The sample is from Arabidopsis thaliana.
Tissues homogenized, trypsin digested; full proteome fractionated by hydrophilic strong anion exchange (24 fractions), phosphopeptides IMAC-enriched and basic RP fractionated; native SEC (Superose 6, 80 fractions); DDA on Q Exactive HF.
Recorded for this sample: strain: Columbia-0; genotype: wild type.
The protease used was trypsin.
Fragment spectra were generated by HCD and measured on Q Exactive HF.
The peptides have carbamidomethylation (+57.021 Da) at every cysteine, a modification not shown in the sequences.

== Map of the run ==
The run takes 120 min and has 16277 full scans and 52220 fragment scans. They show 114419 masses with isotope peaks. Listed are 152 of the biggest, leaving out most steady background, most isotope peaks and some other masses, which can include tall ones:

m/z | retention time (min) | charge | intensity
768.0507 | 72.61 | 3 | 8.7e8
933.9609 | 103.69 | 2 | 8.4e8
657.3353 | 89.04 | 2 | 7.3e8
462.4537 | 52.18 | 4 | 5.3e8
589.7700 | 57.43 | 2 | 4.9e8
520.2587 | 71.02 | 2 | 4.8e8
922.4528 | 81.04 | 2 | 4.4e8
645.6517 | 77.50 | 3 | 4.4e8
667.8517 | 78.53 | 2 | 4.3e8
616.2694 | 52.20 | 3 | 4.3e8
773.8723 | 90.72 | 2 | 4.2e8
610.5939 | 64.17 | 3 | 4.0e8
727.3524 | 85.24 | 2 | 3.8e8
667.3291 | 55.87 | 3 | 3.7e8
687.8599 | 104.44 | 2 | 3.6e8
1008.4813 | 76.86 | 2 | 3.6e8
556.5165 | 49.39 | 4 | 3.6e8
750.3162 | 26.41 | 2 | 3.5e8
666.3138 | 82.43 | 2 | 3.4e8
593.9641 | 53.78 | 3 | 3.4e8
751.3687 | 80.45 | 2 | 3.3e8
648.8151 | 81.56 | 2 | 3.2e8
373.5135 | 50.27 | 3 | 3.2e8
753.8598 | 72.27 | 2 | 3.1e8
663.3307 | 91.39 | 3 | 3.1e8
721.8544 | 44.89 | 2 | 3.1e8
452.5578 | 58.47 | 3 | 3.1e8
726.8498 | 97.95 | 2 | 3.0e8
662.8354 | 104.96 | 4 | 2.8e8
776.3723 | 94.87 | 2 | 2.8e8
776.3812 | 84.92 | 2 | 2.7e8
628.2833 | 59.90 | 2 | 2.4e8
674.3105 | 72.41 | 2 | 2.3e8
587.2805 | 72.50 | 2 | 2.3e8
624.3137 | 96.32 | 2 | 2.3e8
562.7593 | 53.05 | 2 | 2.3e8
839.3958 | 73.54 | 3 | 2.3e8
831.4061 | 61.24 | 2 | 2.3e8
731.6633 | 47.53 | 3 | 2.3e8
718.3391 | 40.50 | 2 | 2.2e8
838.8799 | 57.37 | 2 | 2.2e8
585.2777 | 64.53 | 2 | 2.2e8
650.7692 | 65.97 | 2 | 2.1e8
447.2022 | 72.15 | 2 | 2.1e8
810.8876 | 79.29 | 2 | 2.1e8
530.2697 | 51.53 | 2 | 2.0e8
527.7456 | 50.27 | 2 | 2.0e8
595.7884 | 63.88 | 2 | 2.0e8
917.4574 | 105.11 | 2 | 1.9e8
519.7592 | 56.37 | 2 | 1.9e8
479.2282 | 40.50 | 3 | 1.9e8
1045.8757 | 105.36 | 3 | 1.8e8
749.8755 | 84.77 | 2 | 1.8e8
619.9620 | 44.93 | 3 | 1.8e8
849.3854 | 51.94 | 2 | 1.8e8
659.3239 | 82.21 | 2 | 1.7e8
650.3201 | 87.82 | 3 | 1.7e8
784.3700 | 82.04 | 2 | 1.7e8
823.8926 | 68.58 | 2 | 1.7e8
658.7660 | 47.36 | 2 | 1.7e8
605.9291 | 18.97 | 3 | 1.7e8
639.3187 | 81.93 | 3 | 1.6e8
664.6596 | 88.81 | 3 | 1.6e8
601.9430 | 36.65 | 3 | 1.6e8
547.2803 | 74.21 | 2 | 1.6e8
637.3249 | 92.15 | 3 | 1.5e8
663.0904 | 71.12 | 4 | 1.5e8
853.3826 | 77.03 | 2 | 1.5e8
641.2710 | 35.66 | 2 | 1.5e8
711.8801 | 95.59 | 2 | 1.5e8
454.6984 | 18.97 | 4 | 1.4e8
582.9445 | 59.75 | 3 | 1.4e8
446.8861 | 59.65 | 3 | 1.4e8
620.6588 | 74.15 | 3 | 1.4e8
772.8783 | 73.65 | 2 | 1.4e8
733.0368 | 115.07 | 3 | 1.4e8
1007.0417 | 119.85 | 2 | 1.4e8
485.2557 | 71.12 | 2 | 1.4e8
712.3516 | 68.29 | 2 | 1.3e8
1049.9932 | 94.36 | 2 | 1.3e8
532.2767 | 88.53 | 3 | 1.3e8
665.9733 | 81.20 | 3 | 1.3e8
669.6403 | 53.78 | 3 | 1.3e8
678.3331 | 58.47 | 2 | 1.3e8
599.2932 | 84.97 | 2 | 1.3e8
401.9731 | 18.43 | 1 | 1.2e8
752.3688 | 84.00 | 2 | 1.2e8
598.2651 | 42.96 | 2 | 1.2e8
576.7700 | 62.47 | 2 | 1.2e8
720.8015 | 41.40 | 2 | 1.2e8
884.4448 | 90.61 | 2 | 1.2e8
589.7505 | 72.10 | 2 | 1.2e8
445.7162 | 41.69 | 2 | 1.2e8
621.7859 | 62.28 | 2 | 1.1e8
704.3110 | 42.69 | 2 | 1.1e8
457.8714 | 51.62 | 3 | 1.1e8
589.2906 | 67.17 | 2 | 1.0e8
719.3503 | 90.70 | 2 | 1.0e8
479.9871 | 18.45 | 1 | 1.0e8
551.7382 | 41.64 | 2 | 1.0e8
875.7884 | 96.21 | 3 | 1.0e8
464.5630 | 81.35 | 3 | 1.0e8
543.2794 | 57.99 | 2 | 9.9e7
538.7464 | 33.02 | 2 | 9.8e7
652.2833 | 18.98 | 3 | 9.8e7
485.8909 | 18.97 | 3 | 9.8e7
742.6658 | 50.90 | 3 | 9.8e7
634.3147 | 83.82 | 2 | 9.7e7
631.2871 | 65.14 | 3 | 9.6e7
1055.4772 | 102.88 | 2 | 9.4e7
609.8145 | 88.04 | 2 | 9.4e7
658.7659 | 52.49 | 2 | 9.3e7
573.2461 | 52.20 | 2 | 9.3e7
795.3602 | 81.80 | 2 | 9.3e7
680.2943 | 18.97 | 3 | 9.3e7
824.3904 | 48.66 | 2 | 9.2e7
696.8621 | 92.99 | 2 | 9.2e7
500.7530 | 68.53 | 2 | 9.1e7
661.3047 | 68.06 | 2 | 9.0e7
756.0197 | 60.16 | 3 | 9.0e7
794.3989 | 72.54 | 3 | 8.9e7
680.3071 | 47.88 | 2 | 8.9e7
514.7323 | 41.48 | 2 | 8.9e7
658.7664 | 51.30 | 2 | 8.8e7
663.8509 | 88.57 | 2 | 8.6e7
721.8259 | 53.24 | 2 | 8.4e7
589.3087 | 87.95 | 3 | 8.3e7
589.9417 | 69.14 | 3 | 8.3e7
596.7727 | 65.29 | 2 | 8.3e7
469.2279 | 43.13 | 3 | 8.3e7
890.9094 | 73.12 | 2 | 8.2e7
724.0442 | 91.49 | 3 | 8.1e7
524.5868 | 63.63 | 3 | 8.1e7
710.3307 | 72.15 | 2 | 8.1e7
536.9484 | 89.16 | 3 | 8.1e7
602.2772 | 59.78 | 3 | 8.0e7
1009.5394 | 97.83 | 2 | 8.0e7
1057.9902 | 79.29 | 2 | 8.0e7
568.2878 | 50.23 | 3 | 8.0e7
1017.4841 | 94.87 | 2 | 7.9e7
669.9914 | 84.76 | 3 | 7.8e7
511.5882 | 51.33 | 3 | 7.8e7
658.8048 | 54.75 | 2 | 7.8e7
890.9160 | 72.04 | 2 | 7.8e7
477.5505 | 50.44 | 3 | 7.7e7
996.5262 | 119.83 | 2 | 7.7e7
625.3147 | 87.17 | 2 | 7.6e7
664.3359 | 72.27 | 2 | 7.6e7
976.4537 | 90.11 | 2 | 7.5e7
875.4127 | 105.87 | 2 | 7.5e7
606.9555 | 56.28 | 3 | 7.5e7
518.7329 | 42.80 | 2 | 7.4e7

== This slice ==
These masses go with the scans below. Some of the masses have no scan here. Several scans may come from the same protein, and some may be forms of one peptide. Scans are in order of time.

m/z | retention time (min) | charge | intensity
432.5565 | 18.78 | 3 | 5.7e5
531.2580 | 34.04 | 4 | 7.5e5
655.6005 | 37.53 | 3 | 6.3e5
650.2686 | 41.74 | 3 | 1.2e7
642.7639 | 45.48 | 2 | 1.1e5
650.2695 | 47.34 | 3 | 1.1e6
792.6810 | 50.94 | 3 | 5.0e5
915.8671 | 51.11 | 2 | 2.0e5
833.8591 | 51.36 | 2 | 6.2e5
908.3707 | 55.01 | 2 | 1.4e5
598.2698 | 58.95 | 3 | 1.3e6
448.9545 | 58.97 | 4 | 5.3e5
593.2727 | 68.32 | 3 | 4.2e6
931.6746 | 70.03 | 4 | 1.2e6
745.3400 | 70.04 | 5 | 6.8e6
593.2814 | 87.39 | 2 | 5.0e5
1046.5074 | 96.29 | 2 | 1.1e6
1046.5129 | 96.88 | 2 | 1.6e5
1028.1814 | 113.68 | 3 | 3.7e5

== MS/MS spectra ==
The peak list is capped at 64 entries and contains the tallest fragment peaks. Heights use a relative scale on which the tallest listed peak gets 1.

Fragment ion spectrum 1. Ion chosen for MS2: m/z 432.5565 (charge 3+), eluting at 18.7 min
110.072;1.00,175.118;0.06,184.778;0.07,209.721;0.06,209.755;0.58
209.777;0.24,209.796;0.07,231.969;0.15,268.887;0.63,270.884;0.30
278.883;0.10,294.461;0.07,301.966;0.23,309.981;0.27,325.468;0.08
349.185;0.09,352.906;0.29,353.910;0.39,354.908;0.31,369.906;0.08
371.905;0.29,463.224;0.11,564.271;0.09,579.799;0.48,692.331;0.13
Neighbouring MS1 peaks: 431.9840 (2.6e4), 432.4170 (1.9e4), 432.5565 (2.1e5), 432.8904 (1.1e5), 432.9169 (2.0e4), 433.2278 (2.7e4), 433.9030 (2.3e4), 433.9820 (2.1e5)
Marked peaks: 175.118 y_1 +R; 349.185 y_3 +SS; 463.224 y_4 +N; 564.271 y_5 +T; 692.331 y_7 +GA; 579.799 y_12++; 110.072 imm. H
Likeliest peptide: HGRPGVGATNSSR (very strong, 99%)

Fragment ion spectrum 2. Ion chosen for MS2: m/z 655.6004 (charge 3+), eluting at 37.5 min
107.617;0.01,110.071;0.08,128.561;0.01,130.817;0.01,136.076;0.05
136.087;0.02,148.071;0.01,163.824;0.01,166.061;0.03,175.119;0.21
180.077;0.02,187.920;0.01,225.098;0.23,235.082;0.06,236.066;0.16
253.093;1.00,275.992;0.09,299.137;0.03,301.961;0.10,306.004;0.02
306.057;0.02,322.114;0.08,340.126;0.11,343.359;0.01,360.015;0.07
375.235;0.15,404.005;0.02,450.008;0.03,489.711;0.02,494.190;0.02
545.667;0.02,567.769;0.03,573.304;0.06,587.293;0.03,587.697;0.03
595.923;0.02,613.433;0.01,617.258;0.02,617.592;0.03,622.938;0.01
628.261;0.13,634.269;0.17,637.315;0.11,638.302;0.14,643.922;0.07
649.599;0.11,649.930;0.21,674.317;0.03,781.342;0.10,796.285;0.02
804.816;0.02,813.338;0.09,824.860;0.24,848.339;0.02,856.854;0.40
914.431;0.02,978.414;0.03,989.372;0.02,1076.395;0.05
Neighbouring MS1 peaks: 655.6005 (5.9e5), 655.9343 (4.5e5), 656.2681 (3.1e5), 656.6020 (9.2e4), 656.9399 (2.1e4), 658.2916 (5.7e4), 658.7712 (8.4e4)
Marked peaks: 175.119 y_1 +R; 375.235 y_3 +TV; 978.414 y_8; 489.711 y_8++; 567.769 y_9++ +R; 813.338 y_12++ +CW[Oxidation]E; 856.854 y_13++ +S; 617.258 y_14+++ +H; 253.093 b_2 +DH; 340.126 b_3 +S; 494.190 b_7++; 781.342 y_12-CH4SO++; 848.339 y_13-NH3++; 235.082 b_2-H2O; 322.114 b_3-H2O; 225.098 a_2; 634.269 prec-CH4SO+++; 649.599 prec-H2O+++; 649.930 prec-NH3+++; 110.071 imm. H; 617.592 y_14+++ isotope
Likeliest peptide: DHSCW[Oxidation]ERPEDM[Oxidation]DTVR (weak, 40%); alternatively anything else (weak, 60%)

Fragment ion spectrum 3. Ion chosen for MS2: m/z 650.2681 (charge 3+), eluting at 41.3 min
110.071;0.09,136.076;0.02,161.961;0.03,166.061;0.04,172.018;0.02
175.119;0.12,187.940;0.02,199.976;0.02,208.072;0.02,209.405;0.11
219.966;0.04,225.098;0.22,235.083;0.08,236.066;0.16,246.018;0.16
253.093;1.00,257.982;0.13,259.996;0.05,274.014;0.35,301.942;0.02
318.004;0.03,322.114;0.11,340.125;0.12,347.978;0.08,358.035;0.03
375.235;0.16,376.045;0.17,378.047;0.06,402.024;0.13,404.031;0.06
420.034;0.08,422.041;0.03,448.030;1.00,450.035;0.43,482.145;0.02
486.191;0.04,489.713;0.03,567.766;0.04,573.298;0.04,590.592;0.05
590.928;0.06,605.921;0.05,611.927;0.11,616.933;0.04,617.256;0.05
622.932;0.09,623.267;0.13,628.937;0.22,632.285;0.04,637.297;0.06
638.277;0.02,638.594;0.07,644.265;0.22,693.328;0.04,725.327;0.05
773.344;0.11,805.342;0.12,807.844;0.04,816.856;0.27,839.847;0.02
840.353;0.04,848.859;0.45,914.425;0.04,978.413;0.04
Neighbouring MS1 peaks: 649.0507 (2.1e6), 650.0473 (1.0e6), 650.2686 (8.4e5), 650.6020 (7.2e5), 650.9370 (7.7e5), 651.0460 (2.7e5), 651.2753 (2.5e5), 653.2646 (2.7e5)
Marked peaks: 175.119 y_1 +R; 375.235 y_3 +TV; 637.297 y_5 +M[Oxidation]D; 978.413 y_8 +PED; 489.713 y_8++; 567.766 y_9++ +R; 632.285 y_10++ +E; 725.327 y_11++ +W; 805.342 y_12++ +C; 848.859 y_13++ +S; 611.927 y_14+++ +H; 253.093 b_2 +DH; 340.125 b_3 +S; 486.191 b_7++; 573.298 y_5-CH4SO; 914.425 y_8-CH4SO; 693.328 y_11-CH4SO++; 773.344 y_12-CH4SO++; 816.856 y_13-CH4SO++; 839.847 y_13-H2O++; 235.083 b_2-H2O; 322.114 b_3-H2O; 482.145 b_4-H2O; 225.098 a_2; 628.937 prec-CH4SO+++; 644.265 prec-H2O+++; 110.071 imm. H; 840.353 y_13-H2O++ isotope
Likeliest peptide: DHSCWERPEDM[Oxidation]DTVR (very strong, 99%)

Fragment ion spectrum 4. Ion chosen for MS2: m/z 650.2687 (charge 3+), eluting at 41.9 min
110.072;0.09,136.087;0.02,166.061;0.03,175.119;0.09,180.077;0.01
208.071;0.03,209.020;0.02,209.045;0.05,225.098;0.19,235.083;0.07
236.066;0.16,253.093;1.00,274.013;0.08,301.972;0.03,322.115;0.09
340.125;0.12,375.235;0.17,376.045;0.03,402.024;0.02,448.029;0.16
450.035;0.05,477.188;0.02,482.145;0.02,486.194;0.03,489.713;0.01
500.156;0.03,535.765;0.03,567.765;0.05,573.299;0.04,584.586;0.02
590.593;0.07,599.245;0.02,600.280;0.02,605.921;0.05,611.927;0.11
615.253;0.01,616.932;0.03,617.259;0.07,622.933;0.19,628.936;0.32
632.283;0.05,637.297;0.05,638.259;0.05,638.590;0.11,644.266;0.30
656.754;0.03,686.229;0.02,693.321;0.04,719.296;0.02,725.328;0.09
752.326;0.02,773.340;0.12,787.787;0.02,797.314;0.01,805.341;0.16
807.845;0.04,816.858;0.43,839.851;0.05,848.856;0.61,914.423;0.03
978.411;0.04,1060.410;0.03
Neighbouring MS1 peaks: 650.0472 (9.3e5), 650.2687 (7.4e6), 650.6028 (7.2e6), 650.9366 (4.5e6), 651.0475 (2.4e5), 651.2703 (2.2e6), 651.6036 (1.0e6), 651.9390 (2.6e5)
Same precursor as scan 3. Recurring here: scan 3's y_8, y_8++, y_9++, y_10++, y_11++, y_12++, y_13++ and y_14+++.
Marked peaks: 175.119 y_1 +R; 375.235 y_3 +TV; 637.297 y_5 +M[Oxidation]D; 752.326 y_6 +D; 978.411 y_8 +PE; 489.713 y_8++; 567.765 y_9++ +R; 632.283 y_10++ +E; 725.328 y_11++ +W; 805.341 y_12++ +C; 848.856 y_13++ +S; 611.927 y_14+++ +H; 253.093 b_2 +DH; 340.125 b_3 +S; 500.156 b_4 +C; 686.229 b_5 +W; 486.194 b_7++ +ER; 599.245 b_9++ +PE; 656.754 b_10++ +D; 787.787 b_12++ +M[Oxidation]D; 573.299 y_5-CH4SO; 914.423 y_8-CH4SO; 535.765 y_9-CH4SO++; 693.321 y_11-CH4SO++; 773.340 y_12-CH4SO++; 816.858 y_13-CH4SO++; 839.851 y_13-H2O++; 235.083 b_2-H2O; 322.115 b_3-H2O; 482.145 b_4-H2O; 477.188 b_7-H2O++; 225.098 a_2; 628.936 prec-CH4SO+++; 644.266 prec-H2O+++; 110.072 imm. H
Likeliest peptide: DHSCWERPEDM[Oxidation]DTVR (very strong, 99%)

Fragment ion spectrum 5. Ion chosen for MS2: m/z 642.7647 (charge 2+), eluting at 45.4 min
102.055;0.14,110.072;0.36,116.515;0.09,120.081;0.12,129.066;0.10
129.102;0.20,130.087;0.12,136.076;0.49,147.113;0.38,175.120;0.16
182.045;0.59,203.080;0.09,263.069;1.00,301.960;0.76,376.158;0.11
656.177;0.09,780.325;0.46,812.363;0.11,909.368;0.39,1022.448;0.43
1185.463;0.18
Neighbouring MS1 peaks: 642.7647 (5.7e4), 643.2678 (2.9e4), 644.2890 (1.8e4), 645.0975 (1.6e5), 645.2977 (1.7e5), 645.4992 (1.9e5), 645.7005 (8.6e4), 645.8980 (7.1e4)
Marked peaks: 175.120 y_1 +R; 780.325 y_7; 909.368 y_8 +E; 1022.448 y_9 +I; 263.069 b_2 +DM[Oxidation]; 376.158 b_3 +I; 102.055 imm. E; 120.081 imm. F
Likeliest peptide: DM[Oxidation]IENGDDFGR (strong, 90%)

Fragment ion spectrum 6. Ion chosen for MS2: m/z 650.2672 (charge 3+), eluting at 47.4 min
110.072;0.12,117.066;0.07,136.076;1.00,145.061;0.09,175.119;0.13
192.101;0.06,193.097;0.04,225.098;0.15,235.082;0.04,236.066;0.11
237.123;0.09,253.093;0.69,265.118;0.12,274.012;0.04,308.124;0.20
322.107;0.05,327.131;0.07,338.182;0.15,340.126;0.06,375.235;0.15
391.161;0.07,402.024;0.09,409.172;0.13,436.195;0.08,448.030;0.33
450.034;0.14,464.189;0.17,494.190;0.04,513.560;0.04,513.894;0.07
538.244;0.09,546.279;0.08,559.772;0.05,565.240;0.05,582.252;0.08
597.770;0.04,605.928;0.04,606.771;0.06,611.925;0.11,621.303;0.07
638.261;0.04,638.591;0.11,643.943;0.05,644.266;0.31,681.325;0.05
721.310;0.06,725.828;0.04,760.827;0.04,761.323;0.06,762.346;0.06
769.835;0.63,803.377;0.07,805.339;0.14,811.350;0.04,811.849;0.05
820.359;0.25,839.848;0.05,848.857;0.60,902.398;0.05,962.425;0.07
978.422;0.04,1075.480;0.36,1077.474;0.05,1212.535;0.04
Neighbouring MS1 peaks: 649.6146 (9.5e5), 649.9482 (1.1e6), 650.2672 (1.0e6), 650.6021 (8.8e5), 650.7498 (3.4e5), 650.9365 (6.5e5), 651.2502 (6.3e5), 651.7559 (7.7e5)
Same precursor as scan 3, but 6 min later. A modification may sit on another residue here, which would move the fragments between the two sites. The peaks in common include scan 3's b_2, b_3, y_1, y_3, y_12++, y_13++ and y_14+++.
Marked peaks: 175.119 y_1 +R; 375.235 y_3 +TV; 621.303 y_5 +MD; 962.425 y_8 +PED; 559.772 y_9++ +R; 805.339 y_12++ +CW[Oxidation]E; 848.857 y_13++ +S; 611.925 y_14+++ +H; 253.093 b_2 +DH; 340.126 b_3 +S; 494.190 b_7++; 237.123 y_4-NH3++; 839.848 y_13-H2O++; 235.082 b_2-H2O; 225.098 a_2; 644.266 prec-H2O+++; 110.072 imm. H
Likeliest peptide: DHSCW[Oxidation]ERPEDMDTVR (moderate, 70%); alternatively anything else (very weak, 30%)

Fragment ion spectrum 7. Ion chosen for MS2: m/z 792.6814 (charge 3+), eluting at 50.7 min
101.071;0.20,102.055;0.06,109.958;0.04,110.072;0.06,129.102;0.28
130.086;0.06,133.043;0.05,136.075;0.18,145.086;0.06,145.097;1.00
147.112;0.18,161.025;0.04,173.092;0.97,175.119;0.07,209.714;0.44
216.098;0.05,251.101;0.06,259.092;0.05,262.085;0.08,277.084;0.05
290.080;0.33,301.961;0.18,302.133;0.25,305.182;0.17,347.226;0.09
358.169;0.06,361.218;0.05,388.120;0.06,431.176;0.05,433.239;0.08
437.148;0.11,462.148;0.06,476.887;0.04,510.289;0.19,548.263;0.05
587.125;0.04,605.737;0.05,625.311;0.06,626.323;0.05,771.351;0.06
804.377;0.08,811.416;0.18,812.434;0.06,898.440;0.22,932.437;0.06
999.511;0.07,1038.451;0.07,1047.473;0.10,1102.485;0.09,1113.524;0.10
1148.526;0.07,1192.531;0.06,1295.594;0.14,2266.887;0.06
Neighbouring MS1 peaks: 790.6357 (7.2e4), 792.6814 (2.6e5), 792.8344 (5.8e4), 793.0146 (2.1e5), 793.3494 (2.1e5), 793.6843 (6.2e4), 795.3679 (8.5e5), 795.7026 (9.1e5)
Marked peaks: 147.112 y_1 +K; 347.226 y_3 +SL; 510.289 y_4 +Y; 625.311 y_5 +D; 811.416 y_7 +SV; 898.440 y_8 +S; 999.511 y_9 +T; 1113.524 y_10 +N; 771.351 y_13++ +HYQ; 1102.485 y_18++; 173.092 b_2 +TA; 302.133 b_3 +E; 431.176 b_4 +E; 129.102 y_1-H2O; 130.086 y_1-NH3; 548.263 y_10-H2O++; 145.097 a_2; 216.098 int. NT; 251.101 int. YS; 259.092 int. EE; 277.084 int. EM[Oxidation]; 101.071 imm. Q; 102.055 imm. E; 110.072 imm. H; 136.075 imm. Y
Likeliest peptide: TAEEM[Oxidation]EQHYQNTSSVDYSLK (very strong, 99%)

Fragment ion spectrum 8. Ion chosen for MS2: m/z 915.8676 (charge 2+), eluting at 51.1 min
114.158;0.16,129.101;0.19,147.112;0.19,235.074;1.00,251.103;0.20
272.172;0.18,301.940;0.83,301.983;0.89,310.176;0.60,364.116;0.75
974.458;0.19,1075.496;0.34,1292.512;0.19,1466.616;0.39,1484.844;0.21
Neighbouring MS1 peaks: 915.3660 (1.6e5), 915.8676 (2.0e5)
Marked peaks: 147.112 y_1 +K; 310.176 y_2 +Y; 974.458 y_8; 1075.496 y_9 +T; 1466.616 y_13; 235.074 b_2 +M[Oxidation]S; 364.116 b_3 +E; 129.101 y_1-H2O
Likeliest peptide: M[Oxidation]SESSGCTGSDLYEYK with an M+1 precursor (strong, 90%)

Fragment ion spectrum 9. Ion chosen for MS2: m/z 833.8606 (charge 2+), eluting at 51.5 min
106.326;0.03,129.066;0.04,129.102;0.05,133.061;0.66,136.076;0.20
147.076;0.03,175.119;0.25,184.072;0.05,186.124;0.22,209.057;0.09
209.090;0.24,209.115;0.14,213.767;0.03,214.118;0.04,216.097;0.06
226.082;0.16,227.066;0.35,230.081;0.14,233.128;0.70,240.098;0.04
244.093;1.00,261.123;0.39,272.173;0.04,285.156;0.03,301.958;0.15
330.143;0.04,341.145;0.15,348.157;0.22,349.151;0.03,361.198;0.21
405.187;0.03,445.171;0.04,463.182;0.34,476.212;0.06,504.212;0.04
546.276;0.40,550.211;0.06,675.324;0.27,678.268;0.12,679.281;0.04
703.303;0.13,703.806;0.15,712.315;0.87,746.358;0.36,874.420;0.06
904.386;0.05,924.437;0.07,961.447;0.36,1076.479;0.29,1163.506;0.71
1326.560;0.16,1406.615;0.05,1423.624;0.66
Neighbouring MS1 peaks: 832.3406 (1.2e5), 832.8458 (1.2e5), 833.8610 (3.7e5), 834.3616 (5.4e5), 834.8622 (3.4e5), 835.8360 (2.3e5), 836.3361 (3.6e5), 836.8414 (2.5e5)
Marked peaks: 175.119 y_1 +R; 361.198 y_2 +W; 546.276 y_4 +GQ; 675.324 y_5 +E; 746.358 y_6 +A; 874.420 y_7 +Q; 961.447 y_8 +S; 1076.479 y_9 +D; 1163.506 y_10 +S; 1326.560 y_11 +Y; 1423.624 y_12 +P; 712.315 y_12++; 244.093 b_2 +DQ; 341.145 b_3 +P; 504.212 b_4 +Y; 703.806 y_12-NH3++; 226.082 b_2-H2O; 227.066 b_2-NH3; 216.097 a_2; 476.212 a_4; 233.128 int. PY-CO; 261.123 int. PY; 330.143 int. PYS-H2O; 348.157 int. PYS; 463.182 int. PYSD; 550.211 int. PYSDS; 136.076 imm. Y
Likeliest peptide: DQPYSDSQAEGQWR (very strong, 99%)

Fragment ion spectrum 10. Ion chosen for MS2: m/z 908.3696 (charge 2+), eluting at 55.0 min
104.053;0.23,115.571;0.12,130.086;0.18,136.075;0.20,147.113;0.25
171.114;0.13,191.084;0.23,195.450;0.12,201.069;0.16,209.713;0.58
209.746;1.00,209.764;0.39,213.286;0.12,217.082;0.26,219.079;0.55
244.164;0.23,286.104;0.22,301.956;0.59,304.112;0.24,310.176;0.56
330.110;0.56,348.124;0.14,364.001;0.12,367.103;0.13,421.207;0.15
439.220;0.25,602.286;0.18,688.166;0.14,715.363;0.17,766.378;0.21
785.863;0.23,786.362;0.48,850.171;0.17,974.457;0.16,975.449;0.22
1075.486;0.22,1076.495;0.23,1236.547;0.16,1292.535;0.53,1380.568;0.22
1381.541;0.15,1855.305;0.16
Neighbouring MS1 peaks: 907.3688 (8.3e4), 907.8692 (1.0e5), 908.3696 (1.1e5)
Marked peaks: 147.113 y_1 +K; 310.176 y_2 +Y; 439.220 y_3 +E; 602.286 y_4 +Y; 715.363 y_5 +L; 974.457 y_8 +GSD; 1075.486 y_9 +T; 1292.535 y_11 +GC; 219.079 b_2 +MS; 348.124 b_3 +E; 130.086 y_1-NH3; 421.207 y_3-H2O; 201.069 b_2-H2O; 330.110 b_3-H2O; 191.084 a_2; 217.082 int. SE; 286.104 int. SES-H2O; 304.112 int. SES; 104.053 imm. M; 136.075 imm. Y; 1076.495 y_9 isotope
Likeliest peptide: MSESSGCTGSDLYEYK with an M+2 precursor (very strong, 99%)

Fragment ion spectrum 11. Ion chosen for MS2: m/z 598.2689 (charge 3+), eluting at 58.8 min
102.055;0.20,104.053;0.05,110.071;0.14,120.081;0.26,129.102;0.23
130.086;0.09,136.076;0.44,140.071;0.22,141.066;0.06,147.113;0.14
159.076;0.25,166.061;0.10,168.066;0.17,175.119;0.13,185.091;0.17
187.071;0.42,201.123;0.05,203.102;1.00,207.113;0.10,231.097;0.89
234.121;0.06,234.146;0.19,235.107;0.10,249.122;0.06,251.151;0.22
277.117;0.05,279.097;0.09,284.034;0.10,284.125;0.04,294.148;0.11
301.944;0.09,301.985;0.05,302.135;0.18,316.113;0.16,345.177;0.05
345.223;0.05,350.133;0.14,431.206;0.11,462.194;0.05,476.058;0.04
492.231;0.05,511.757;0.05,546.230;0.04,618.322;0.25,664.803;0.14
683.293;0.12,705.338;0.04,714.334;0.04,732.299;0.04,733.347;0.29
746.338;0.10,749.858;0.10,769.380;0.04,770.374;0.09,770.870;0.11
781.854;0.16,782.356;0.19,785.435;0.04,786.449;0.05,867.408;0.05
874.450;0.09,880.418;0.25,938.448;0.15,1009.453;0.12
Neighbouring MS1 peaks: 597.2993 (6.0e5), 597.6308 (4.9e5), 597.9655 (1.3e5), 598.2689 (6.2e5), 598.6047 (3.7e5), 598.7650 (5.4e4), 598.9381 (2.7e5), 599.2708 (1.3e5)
Marked peaks: 147.113 y_1 +K; 294.148 y_2 +M[Oxidation]; 431.206 y_3 +H; 546.230 y_4 +D; 683.293 y_5 +H; 867.408 y_7 +AL; 938.448 y_8 +A; 664.803 y_11++ +DFQ; 746.338 y_12++ +Y; 781.854 y_13++ +A; 231.097 b_2 +TE; 302.135 b_3 +A; 129.102 y_1-H2O; 130.086 y_1-NH3; 874.450 y_8-CH4SO; 714.334 y_12-CH4SO++; 749.858 y_13-CH4SO++; 284.125 b_3-H2O; 203.102 a_2; 207.113 int. AY-CO; 235.107 int. AY; 251.151 int. LH; 279.097 int. YD; 350.133 int. AYD; 462.194 int. DFQA; 102.055 imm. E; 104.053 imm. M; 110.071 imm. H; 120.081 imm. F; 136.076 imm. Y; 782.356 y_13++ isotope
Likeliest peptide: TEAYDFQAALHDHM[Oxidation]K (very strong, 99%)

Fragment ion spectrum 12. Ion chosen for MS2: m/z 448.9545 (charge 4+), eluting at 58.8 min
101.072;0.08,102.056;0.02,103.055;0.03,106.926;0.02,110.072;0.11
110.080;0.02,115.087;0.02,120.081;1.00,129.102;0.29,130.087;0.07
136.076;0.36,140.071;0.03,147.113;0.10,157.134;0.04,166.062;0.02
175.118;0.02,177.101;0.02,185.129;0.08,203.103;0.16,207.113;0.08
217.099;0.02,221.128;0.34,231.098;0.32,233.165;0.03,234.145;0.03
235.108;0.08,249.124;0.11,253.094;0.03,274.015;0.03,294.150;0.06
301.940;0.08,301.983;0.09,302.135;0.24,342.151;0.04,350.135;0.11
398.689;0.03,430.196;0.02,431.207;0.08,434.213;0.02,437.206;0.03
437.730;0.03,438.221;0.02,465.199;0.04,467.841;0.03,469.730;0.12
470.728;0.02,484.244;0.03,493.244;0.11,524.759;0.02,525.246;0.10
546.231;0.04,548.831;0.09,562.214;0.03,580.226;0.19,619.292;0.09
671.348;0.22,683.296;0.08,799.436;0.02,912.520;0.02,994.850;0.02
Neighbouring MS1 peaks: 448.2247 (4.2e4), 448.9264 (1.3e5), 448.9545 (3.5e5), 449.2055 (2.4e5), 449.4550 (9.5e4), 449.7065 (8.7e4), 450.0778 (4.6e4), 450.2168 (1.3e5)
The same neutral mass as scan 11, at another charge and at about the same time. The peaks in common include scan 11's b_2, b_3, y_1, y_2, y_3, y_4 and y_5.
Marked peaks: 147.113 y_1 +K; 294.150 y_2 +M[Oxidation]; 431.207 y_3 +H; 546.231 y_4 +D; 683.296 y_5 +H; 342.151 y_5++; 398.689 y_6++ +L; 434.213 y_7++ +A; 469.730 y_8++ +A; 231.098 b_2 +TE; 302.135 b_3 +A; 465.199 b_4 +Y; 580.226 b_5 +D; 129.102 y_1-H2O; 130.087 y_1-NH3; 619.292 y_5-CH4SO; 437.730 y_8-CH4SO++; 524.759 y_9-H2O++; 525.246 y_9-NH3++; 562.214 b_5-H2O; 203.103 a_2; 437.206 a_4; 157.134 int. AL-CO; 185.129 int. AL; 207.113 int. AY-CO; 235.108 int. AY; 253.094 int. HD; 350.135 int. AYD; 101.072 imm. Q; 102.056 imm. E; 110.072 imm. H; 120.081 imm. F; 136.076 imm. Y
Likeliest peptide: TEAYDFQAALHDHM[Oxidation]K (very strong, 99%)

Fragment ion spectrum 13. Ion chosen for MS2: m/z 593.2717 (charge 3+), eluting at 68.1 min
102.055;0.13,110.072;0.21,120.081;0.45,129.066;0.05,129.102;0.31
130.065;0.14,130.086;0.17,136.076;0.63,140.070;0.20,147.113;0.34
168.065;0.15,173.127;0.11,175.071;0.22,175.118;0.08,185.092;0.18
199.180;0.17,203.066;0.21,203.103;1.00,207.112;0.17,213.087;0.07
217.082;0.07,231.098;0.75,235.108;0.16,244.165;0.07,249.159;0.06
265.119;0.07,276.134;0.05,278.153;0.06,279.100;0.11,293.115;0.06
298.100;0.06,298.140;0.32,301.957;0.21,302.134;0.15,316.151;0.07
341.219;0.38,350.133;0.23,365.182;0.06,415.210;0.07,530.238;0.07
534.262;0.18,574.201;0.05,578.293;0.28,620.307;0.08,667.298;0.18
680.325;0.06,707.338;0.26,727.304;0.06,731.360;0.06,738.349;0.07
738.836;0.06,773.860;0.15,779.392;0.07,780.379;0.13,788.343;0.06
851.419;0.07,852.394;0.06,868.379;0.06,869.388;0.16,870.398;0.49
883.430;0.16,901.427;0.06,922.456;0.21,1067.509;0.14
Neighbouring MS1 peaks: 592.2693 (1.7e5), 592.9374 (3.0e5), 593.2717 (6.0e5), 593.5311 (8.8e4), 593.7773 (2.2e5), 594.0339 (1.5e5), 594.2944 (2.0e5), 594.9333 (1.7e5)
Marked peaks: 147.113 y_1 +K; 278.153 y_2 +M; 415.210 y_3 +H; 530.238 y_4 +D; 667.298 y_5 +H; 780.379 y_6 +L; 851.419 y_7 +A; 922.456 y_8 +A; 773.860 y_13++; 231.098 b_2 +TE; 302.134 b_3 +A; 129.102 y_1-H2O; 130.086 y_1-NH3; 213.087 b_2-H2O; 203.103 a_2; 207.112 int. AY-CO; 235.108 int. AY; 276.134 int. FQ; 279.100 int. YD; 350.133 int. AYD; 102.055 imm. E; 110.072 imm. H; 120.081 imm. F; 136.076 imm. Y
Likeliest peptide: TEAYDFQAALHDHMK with an M+1 precursor (very strong, 99%)

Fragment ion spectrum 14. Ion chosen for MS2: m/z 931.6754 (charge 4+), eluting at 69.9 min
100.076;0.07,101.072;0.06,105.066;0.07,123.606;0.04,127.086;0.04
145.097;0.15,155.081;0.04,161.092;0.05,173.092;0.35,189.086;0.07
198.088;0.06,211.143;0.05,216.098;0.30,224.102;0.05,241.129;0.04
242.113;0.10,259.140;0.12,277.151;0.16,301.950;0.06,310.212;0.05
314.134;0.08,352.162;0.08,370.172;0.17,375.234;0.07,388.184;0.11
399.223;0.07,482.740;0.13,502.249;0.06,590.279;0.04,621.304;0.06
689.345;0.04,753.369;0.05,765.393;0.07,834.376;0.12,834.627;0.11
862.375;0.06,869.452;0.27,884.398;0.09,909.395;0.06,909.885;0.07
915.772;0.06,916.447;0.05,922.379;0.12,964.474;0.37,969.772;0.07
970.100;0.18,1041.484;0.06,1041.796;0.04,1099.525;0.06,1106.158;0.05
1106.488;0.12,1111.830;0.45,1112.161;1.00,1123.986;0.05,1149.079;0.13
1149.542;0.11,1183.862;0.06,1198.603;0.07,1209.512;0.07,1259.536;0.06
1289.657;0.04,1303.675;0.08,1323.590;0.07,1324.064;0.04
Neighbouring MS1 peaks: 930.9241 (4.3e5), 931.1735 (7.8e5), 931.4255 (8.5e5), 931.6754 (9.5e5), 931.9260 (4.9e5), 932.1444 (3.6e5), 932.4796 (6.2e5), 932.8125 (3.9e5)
Marked peaks: 375.234 y_3 +TVR; 621.304 y_5 +MD; 909.395 y_14++; 1209.512 y_20++; 969.772 y_24+++; 1111.830 y_28+++; 173.092 b_2 +AT; 388.184 b_4 +SQ; 1303.675 b_12; 155.081 b_2-H2O; 242.113 b_3-H2O; 370.172 b_4-H2O; 145.097 a_2; 314.134 int. PDT; 590.279 int. PDTIY; 101.072 imm. Q; 970.100 y_24+++ isotope; 1112.161 y_28+++ isotope
Likeliest peptide: ATSQPDTIYVQVGDANKDHSCWERPEDMDTVR with an M+3 precursor (weak, 40%); alternatively ATSQPDTIYVQVGDAN[Deamidated]KDHSCWERPEDMDTVR with an M+2 precursor (very weak, 15%); alternatively anything else (weak, 45%)
Deamidation and a 13C precursor both add about 1 Da.

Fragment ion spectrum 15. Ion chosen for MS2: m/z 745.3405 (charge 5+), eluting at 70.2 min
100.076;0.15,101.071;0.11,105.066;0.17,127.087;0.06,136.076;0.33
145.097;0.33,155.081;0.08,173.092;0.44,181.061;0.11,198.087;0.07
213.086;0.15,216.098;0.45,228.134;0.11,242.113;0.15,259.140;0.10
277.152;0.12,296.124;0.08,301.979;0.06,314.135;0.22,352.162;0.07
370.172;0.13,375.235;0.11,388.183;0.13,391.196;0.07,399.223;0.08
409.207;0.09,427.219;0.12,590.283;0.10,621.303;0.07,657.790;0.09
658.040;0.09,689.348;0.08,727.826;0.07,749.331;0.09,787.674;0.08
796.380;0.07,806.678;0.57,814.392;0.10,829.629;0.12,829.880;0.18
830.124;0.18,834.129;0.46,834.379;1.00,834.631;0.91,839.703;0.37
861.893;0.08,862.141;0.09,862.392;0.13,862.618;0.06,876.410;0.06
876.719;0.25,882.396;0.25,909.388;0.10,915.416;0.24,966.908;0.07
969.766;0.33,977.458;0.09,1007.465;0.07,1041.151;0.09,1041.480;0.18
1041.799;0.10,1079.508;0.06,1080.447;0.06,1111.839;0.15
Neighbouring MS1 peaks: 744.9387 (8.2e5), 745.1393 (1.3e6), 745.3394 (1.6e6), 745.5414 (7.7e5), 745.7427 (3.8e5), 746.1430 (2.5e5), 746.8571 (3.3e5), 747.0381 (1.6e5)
Marked peaks: 375.235 y_3 +TVR; 621.303 y_5 +MD; 909.388 y_14++; 966.908 y_15++ +D; 749.331 y_18+++ +ANK; 787.674 y_19+++ +D; 806.678 y_20+++ +G; 839.703 y_21+++ +V; 882.396 y_22+++ +Q; 915.416 y_23+++ +V; 969.766 y_24+++ +Y; 1007.465 y_25+++ +I; 1041.151 y_26+++ +T; 1111.839 y_28+++ +PD; 173.092 b_2 +AT; 388.183 b_4 +SQ; 814.392 b_8; 977.458 b_9 +Y; 155.081 b_2-H2O; 242.113 b_3-H2O; 370.172 b_4-H2O; 796.380 b_8-H2O; 145.097 a_2; 296.124 int. PDT-H2O; 314.135 int. PDT; 391.196 int. YVQ; 427.219 int. PDTI; 590.283 int. PDTIY; 689.348 int. PDTIYV; 101.071 imm. Q; 136.076 imm. Y; 1041.480 y_26+++ isotope
Likeliest peptide: ATSQPDTIYVQVGDANKDHSCWERPEDMDTVR with an M+2 precursor (moderate, 80%); alternatively ATSQPDTIYVQVGDAN[Deamidated]KDHSCWERPEDMDTVR with an M+1 precursor (very weak, 5%)
Deamidation and a 13C precursor both add about 1 Da.

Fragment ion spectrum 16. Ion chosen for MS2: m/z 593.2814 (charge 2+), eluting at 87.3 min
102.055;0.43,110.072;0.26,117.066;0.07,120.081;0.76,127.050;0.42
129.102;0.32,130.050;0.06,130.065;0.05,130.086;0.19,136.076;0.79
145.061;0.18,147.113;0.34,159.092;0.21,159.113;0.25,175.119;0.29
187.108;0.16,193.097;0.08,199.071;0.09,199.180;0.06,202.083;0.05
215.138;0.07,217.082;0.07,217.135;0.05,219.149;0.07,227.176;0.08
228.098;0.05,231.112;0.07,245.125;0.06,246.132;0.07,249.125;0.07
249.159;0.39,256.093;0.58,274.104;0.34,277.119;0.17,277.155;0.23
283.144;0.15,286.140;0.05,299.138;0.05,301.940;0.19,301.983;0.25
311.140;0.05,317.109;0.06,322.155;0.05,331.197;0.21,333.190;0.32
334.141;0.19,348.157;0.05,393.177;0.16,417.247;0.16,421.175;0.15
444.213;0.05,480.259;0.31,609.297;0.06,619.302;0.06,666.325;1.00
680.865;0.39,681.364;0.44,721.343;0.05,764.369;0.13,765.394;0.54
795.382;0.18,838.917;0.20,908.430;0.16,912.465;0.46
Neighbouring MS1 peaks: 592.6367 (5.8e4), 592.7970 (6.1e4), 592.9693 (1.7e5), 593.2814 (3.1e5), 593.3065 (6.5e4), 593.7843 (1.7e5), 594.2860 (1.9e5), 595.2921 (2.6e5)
Marked peaks: 147.113 y_1 +K; 333.190 y_2 +W; 480.259 y_3 +F; 609.297 y_4 +E; 666.325 y_5 +G; 765.394 y_6 +V; 912.465 y_7 +F; 145.061 b_2 +GS; 274.104 b_3 +E; 421.175 b_4 +F; 129.102 y_1-H2O; 130.086 y_1-NH3; 127.050 b_2-H2O; 256.093 b_3-H2O; 117.066 a_2; 393.177 a_4; 199.071 int. SE-H2O; 217.082 int. SE; 249.125 int. EF-CO; 277.119 int. EF; 286.140 int. VGE; 334.141 int. GEF; 102.055 imm. E; 120.081 imm. F; 159.092 imm. W
Likeliest peptide: GSEFVGEFWK (very strong, 99%)

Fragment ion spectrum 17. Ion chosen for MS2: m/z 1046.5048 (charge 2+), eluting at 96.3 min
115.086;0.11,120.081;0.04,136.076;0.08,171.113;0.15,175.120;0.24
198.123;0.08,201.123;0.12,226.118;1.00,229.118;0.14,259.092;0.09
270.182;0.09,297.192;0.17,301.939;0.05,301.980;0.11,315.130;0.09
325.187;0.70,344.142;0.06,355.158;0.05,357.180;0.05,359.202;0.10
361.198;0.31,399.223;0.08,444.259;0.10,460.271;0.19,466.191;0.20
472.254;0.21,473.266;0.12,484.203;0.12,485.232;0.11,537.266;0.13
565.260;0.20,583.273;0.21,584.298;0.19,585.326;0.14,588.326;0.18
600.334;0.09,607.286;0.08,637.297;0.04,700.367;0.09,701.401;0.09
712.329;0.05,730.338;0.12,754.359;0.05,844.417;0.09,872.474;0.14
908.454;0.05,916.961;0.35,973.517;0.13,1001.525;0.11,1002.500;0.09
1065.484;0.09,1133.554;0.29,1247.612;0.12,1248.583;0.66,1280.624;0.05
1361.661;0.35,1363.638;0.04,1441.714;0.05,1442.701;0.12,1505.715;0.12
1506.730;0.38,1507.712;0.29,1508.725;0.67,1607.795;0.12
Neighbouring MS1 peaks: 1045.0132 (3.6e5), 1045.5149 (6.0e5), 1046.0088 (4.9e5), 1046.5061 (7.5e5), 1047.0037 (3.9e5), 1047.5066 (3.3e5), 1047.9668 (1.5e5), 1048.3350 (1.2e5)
Marked peaks: 175.120 y_1 +R; 361.198 y_2 +W; 460.271 y_3 +V; 588.326 y_4 +Q; 701.401 y_5 +L; 872.474 y_7 +GN; 973.517 y_8 +T; 1133.554 y_9 +C; 1248.583 y_10 +D; 1361.661 y_11 +I; 1508.725 y_12 +F; 1607.795 y_13 +V; 916.961 y_15++ +PQ; 259.092 b_2 +EE; 484.203 b_4 +PQ; 583.273 b_5 +V; 730.338 b_6 +F; 908.454 y_15-NH3++; 466.191 b_4-H2O; 565.260 b_5-H2O; 712.329 b_6-H2O; 198.123 int. PQ-CO; 201.123 int. ID-CO; 226.118 int. PQ; 229.118 int. ID; 325.187 int. PQV; 355.158 int. EPQ; 472.254 int. PQVF; 700.367 int. PQVFID; 120.081 imm. F
Likeliest peptide: EEPQVFIDCTGNLQVWR with an M+1 precursor (very strong, 99%)

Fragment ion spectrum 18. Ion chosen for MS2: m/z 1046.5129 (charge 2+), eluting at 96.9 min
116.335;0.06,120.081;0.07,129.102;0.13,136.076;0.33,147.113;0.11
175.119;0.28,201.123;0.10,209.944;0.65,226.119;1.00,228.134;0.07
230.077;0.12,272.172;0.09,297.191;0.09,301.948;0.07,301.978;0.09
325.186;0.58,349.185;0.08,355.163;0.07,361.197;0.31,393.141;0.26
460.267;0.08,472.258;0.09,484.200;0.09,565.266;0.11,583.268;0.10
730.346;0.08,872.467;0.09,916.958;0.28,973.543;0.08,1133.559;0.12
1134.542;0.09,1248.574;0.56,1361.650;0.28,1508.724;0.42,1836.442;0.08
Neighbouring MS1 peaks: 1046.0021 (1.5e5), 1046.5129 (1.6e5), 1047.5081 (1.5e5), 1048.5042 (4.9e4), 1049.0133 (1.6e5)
Marked peaks: 175.119 y_1 +R; 361.197 y_2 +W; 460.267 y_3 +V; 872.467 y_7; 1133.559 y_9 +CT; 1248.574 y_10 +D; 1361.650 y_11 +I; 1508.724 y_12 +F; 916.958 y_15++ +PQV; 484.200 b_4; 583.268 b_5 +V; 730.346 b_6 +F; 565.266 b_5-H2O; 226.119 int. PQ; 228.134 int. QV; 325.186 int. PQV; 355.163 int. EPQ; 472.258 int. PQVF; 120.081 imm. F
Likeliest peptide: EEPQVFIDCTGNLQVWR with an M+1 precursor (strong, 90%)

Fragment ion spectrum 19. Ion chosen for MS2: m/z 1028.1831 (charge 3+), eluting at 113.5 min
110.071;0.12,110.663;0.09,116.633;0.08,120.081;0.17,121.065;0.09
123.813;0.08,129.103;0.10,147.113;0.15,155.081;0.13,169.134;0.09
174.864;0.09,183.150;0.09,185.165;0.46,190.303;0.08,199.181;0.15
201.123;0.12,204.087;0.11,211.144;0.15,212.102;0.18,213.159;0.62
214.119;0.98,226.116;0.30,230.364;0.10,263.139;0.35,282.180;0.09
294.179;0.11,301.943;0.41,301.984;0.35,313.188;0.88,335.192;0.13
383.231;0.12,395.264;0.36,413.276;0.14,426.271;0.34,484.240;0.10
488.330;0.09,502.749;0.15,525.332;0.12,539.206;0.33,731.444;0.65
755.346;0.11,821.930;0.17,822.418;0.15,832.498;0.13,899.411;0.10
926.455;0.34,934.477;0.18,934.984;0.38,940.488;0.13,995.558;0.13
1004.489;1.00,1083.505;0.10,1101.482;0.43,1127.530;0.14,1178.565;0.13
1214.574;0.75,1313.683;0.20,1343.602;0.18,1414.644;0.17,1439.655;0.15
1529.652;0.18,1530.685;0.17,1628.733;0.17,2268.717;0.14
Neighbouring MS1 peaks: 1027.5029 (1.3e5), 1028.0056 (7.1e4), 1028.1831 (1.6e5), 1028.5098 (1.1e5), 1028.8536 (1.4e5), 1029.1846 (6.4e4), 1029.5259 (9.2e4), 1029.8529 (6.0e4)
Marked peaks: 147.113 y_1 +K; 294.179 y_2 +F; 731.444 y_7; 832.498 y_8 +T; 995.558 y_9 +Y; 821.930 y_15++; 934.477 y_18++ +PGA; 755.346 b_7; 1101.482 b_10 +CSV; 1214.574 b_11 +I; 1439.655 b_14 +PGA; 129.103 y_1-H2O; 212.102 int. PGG; 110.071 imm. H; 120.081 imm. F; 934.984 y_18++ isotope
Likeliest peptide: GHADNFICSVIPGAPFSSTQYTPGGLLFK with an M+1 precursor (strong, 85%); alternatively anything else (very weak, 15%)

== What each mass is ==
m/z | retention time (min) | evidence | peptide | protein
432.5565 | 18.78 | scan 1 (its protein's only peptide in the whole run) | HGRPGVGATNSSR | RPS15C (or a close relative) (rests on one peptide)
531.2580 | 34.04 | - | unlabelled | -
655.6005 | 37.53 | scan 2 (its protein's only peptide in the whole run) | DHSCW[Oxidation]ERPEDM[Oxidation]DTVR (only a guess) | At4g02290, if the peptide is right (rests on one peptide)
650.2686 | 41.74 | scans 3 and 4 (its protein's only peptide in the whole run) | DHSCWERPEDM[Oxidation]DTVR | At4g02290 (rests on one peptide)
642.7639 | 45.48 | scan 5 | DM[Oxidation]IENGDDFGR | At3g26990 (Q66GK1)
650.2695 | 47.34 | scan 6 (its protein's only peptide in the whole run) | DHSCW[Oxidation]ERPEDMDTVR (uncertain) | At4g02290, if the peptide is right (rests on one peptide)
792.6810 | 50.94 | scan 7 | TAEEM[Oxidation]EQHYQNTSSVDYSLK | hypothetical protein (A0A384KZ18)
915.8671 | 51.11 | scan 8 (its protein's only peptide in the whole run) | M[Oxidation]SESSGCTGSDLYEYK with an M+1 precursor | ROPGAP7 (rests on one peptide)
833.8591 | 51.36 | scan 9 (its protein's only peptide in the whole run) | DQPYSDSQAEGQWR | hypothetical protein (A0A7G2FG86) (rests on one peptide)
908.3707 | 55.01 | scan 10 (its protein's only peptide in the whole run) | MSESSGCTGSDLYEYK with an M+2 precursor | ROPGAP7 (rests on one peptide)
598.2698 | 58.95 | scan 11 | TEAYDFQAALHDHM[Oxidation]K | hypothetical protein (A0A384KZ18)
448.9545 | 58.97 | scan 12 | TEAYDFQAALHDHM[Oxidation]K | hypothetical protein (A0A384KZ18)
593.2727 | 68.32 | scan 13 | TEAYDFQAALHDHMK with an M+1 precursor | hypothetical protein (A0A384KZ18)
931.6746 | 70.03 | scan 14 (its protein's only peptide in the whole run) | ATSQPDTIYVQVGDANKDHSCWERPEDMDTVR with an M+3 precursor (only a guess) | At4g02290, if the peptide is right (rests on one peptide)
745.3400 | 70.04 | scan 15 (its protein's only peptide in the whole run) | ATSQPDTIYVQVGDANKDHSCWERPEDMDTVR with an M+2 precursor (uncertain) | At4g02290 (rests on one peptide)
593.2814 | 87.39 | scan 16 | GSEFVGEFWK | At3g26990 (Q66GK1)
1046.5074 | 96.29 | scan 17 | EEPQVFIDCTGNLQVWR with an M+1 precursor | VLN4
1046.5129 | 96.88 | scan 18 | EEPQVFIDCTGNLQVWR with an M+1 precursor | VLN4
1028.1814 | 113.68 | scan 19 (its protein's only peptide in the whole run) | GHADNFICSVIPGAPFSSTQYTPGGLLFK with an M+1 precursor | At4g02290 (rests on one peptide)

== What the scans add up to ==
- Scans 3, 4, 15 and 19: 3 peptides of Endoglucanase 17 (At4g02290, O81416). These scans cover residues 152-183 and 329-357 of its 516 residues. Scans 2, 6 and 14 may belong here too.
- Scans 5 and 16: 2 peptides of At3g26990 (At3g26990, Q66GK1). These scans cover residues 75-84 and 92-102 of its 513 residues.
- Scans 7, 11, 12 and 13: 2 peptides of hypothetical protein (At3g58600, A0A384KZ18). These scans cover residues 142-156 and 163-182 of its 302 residues.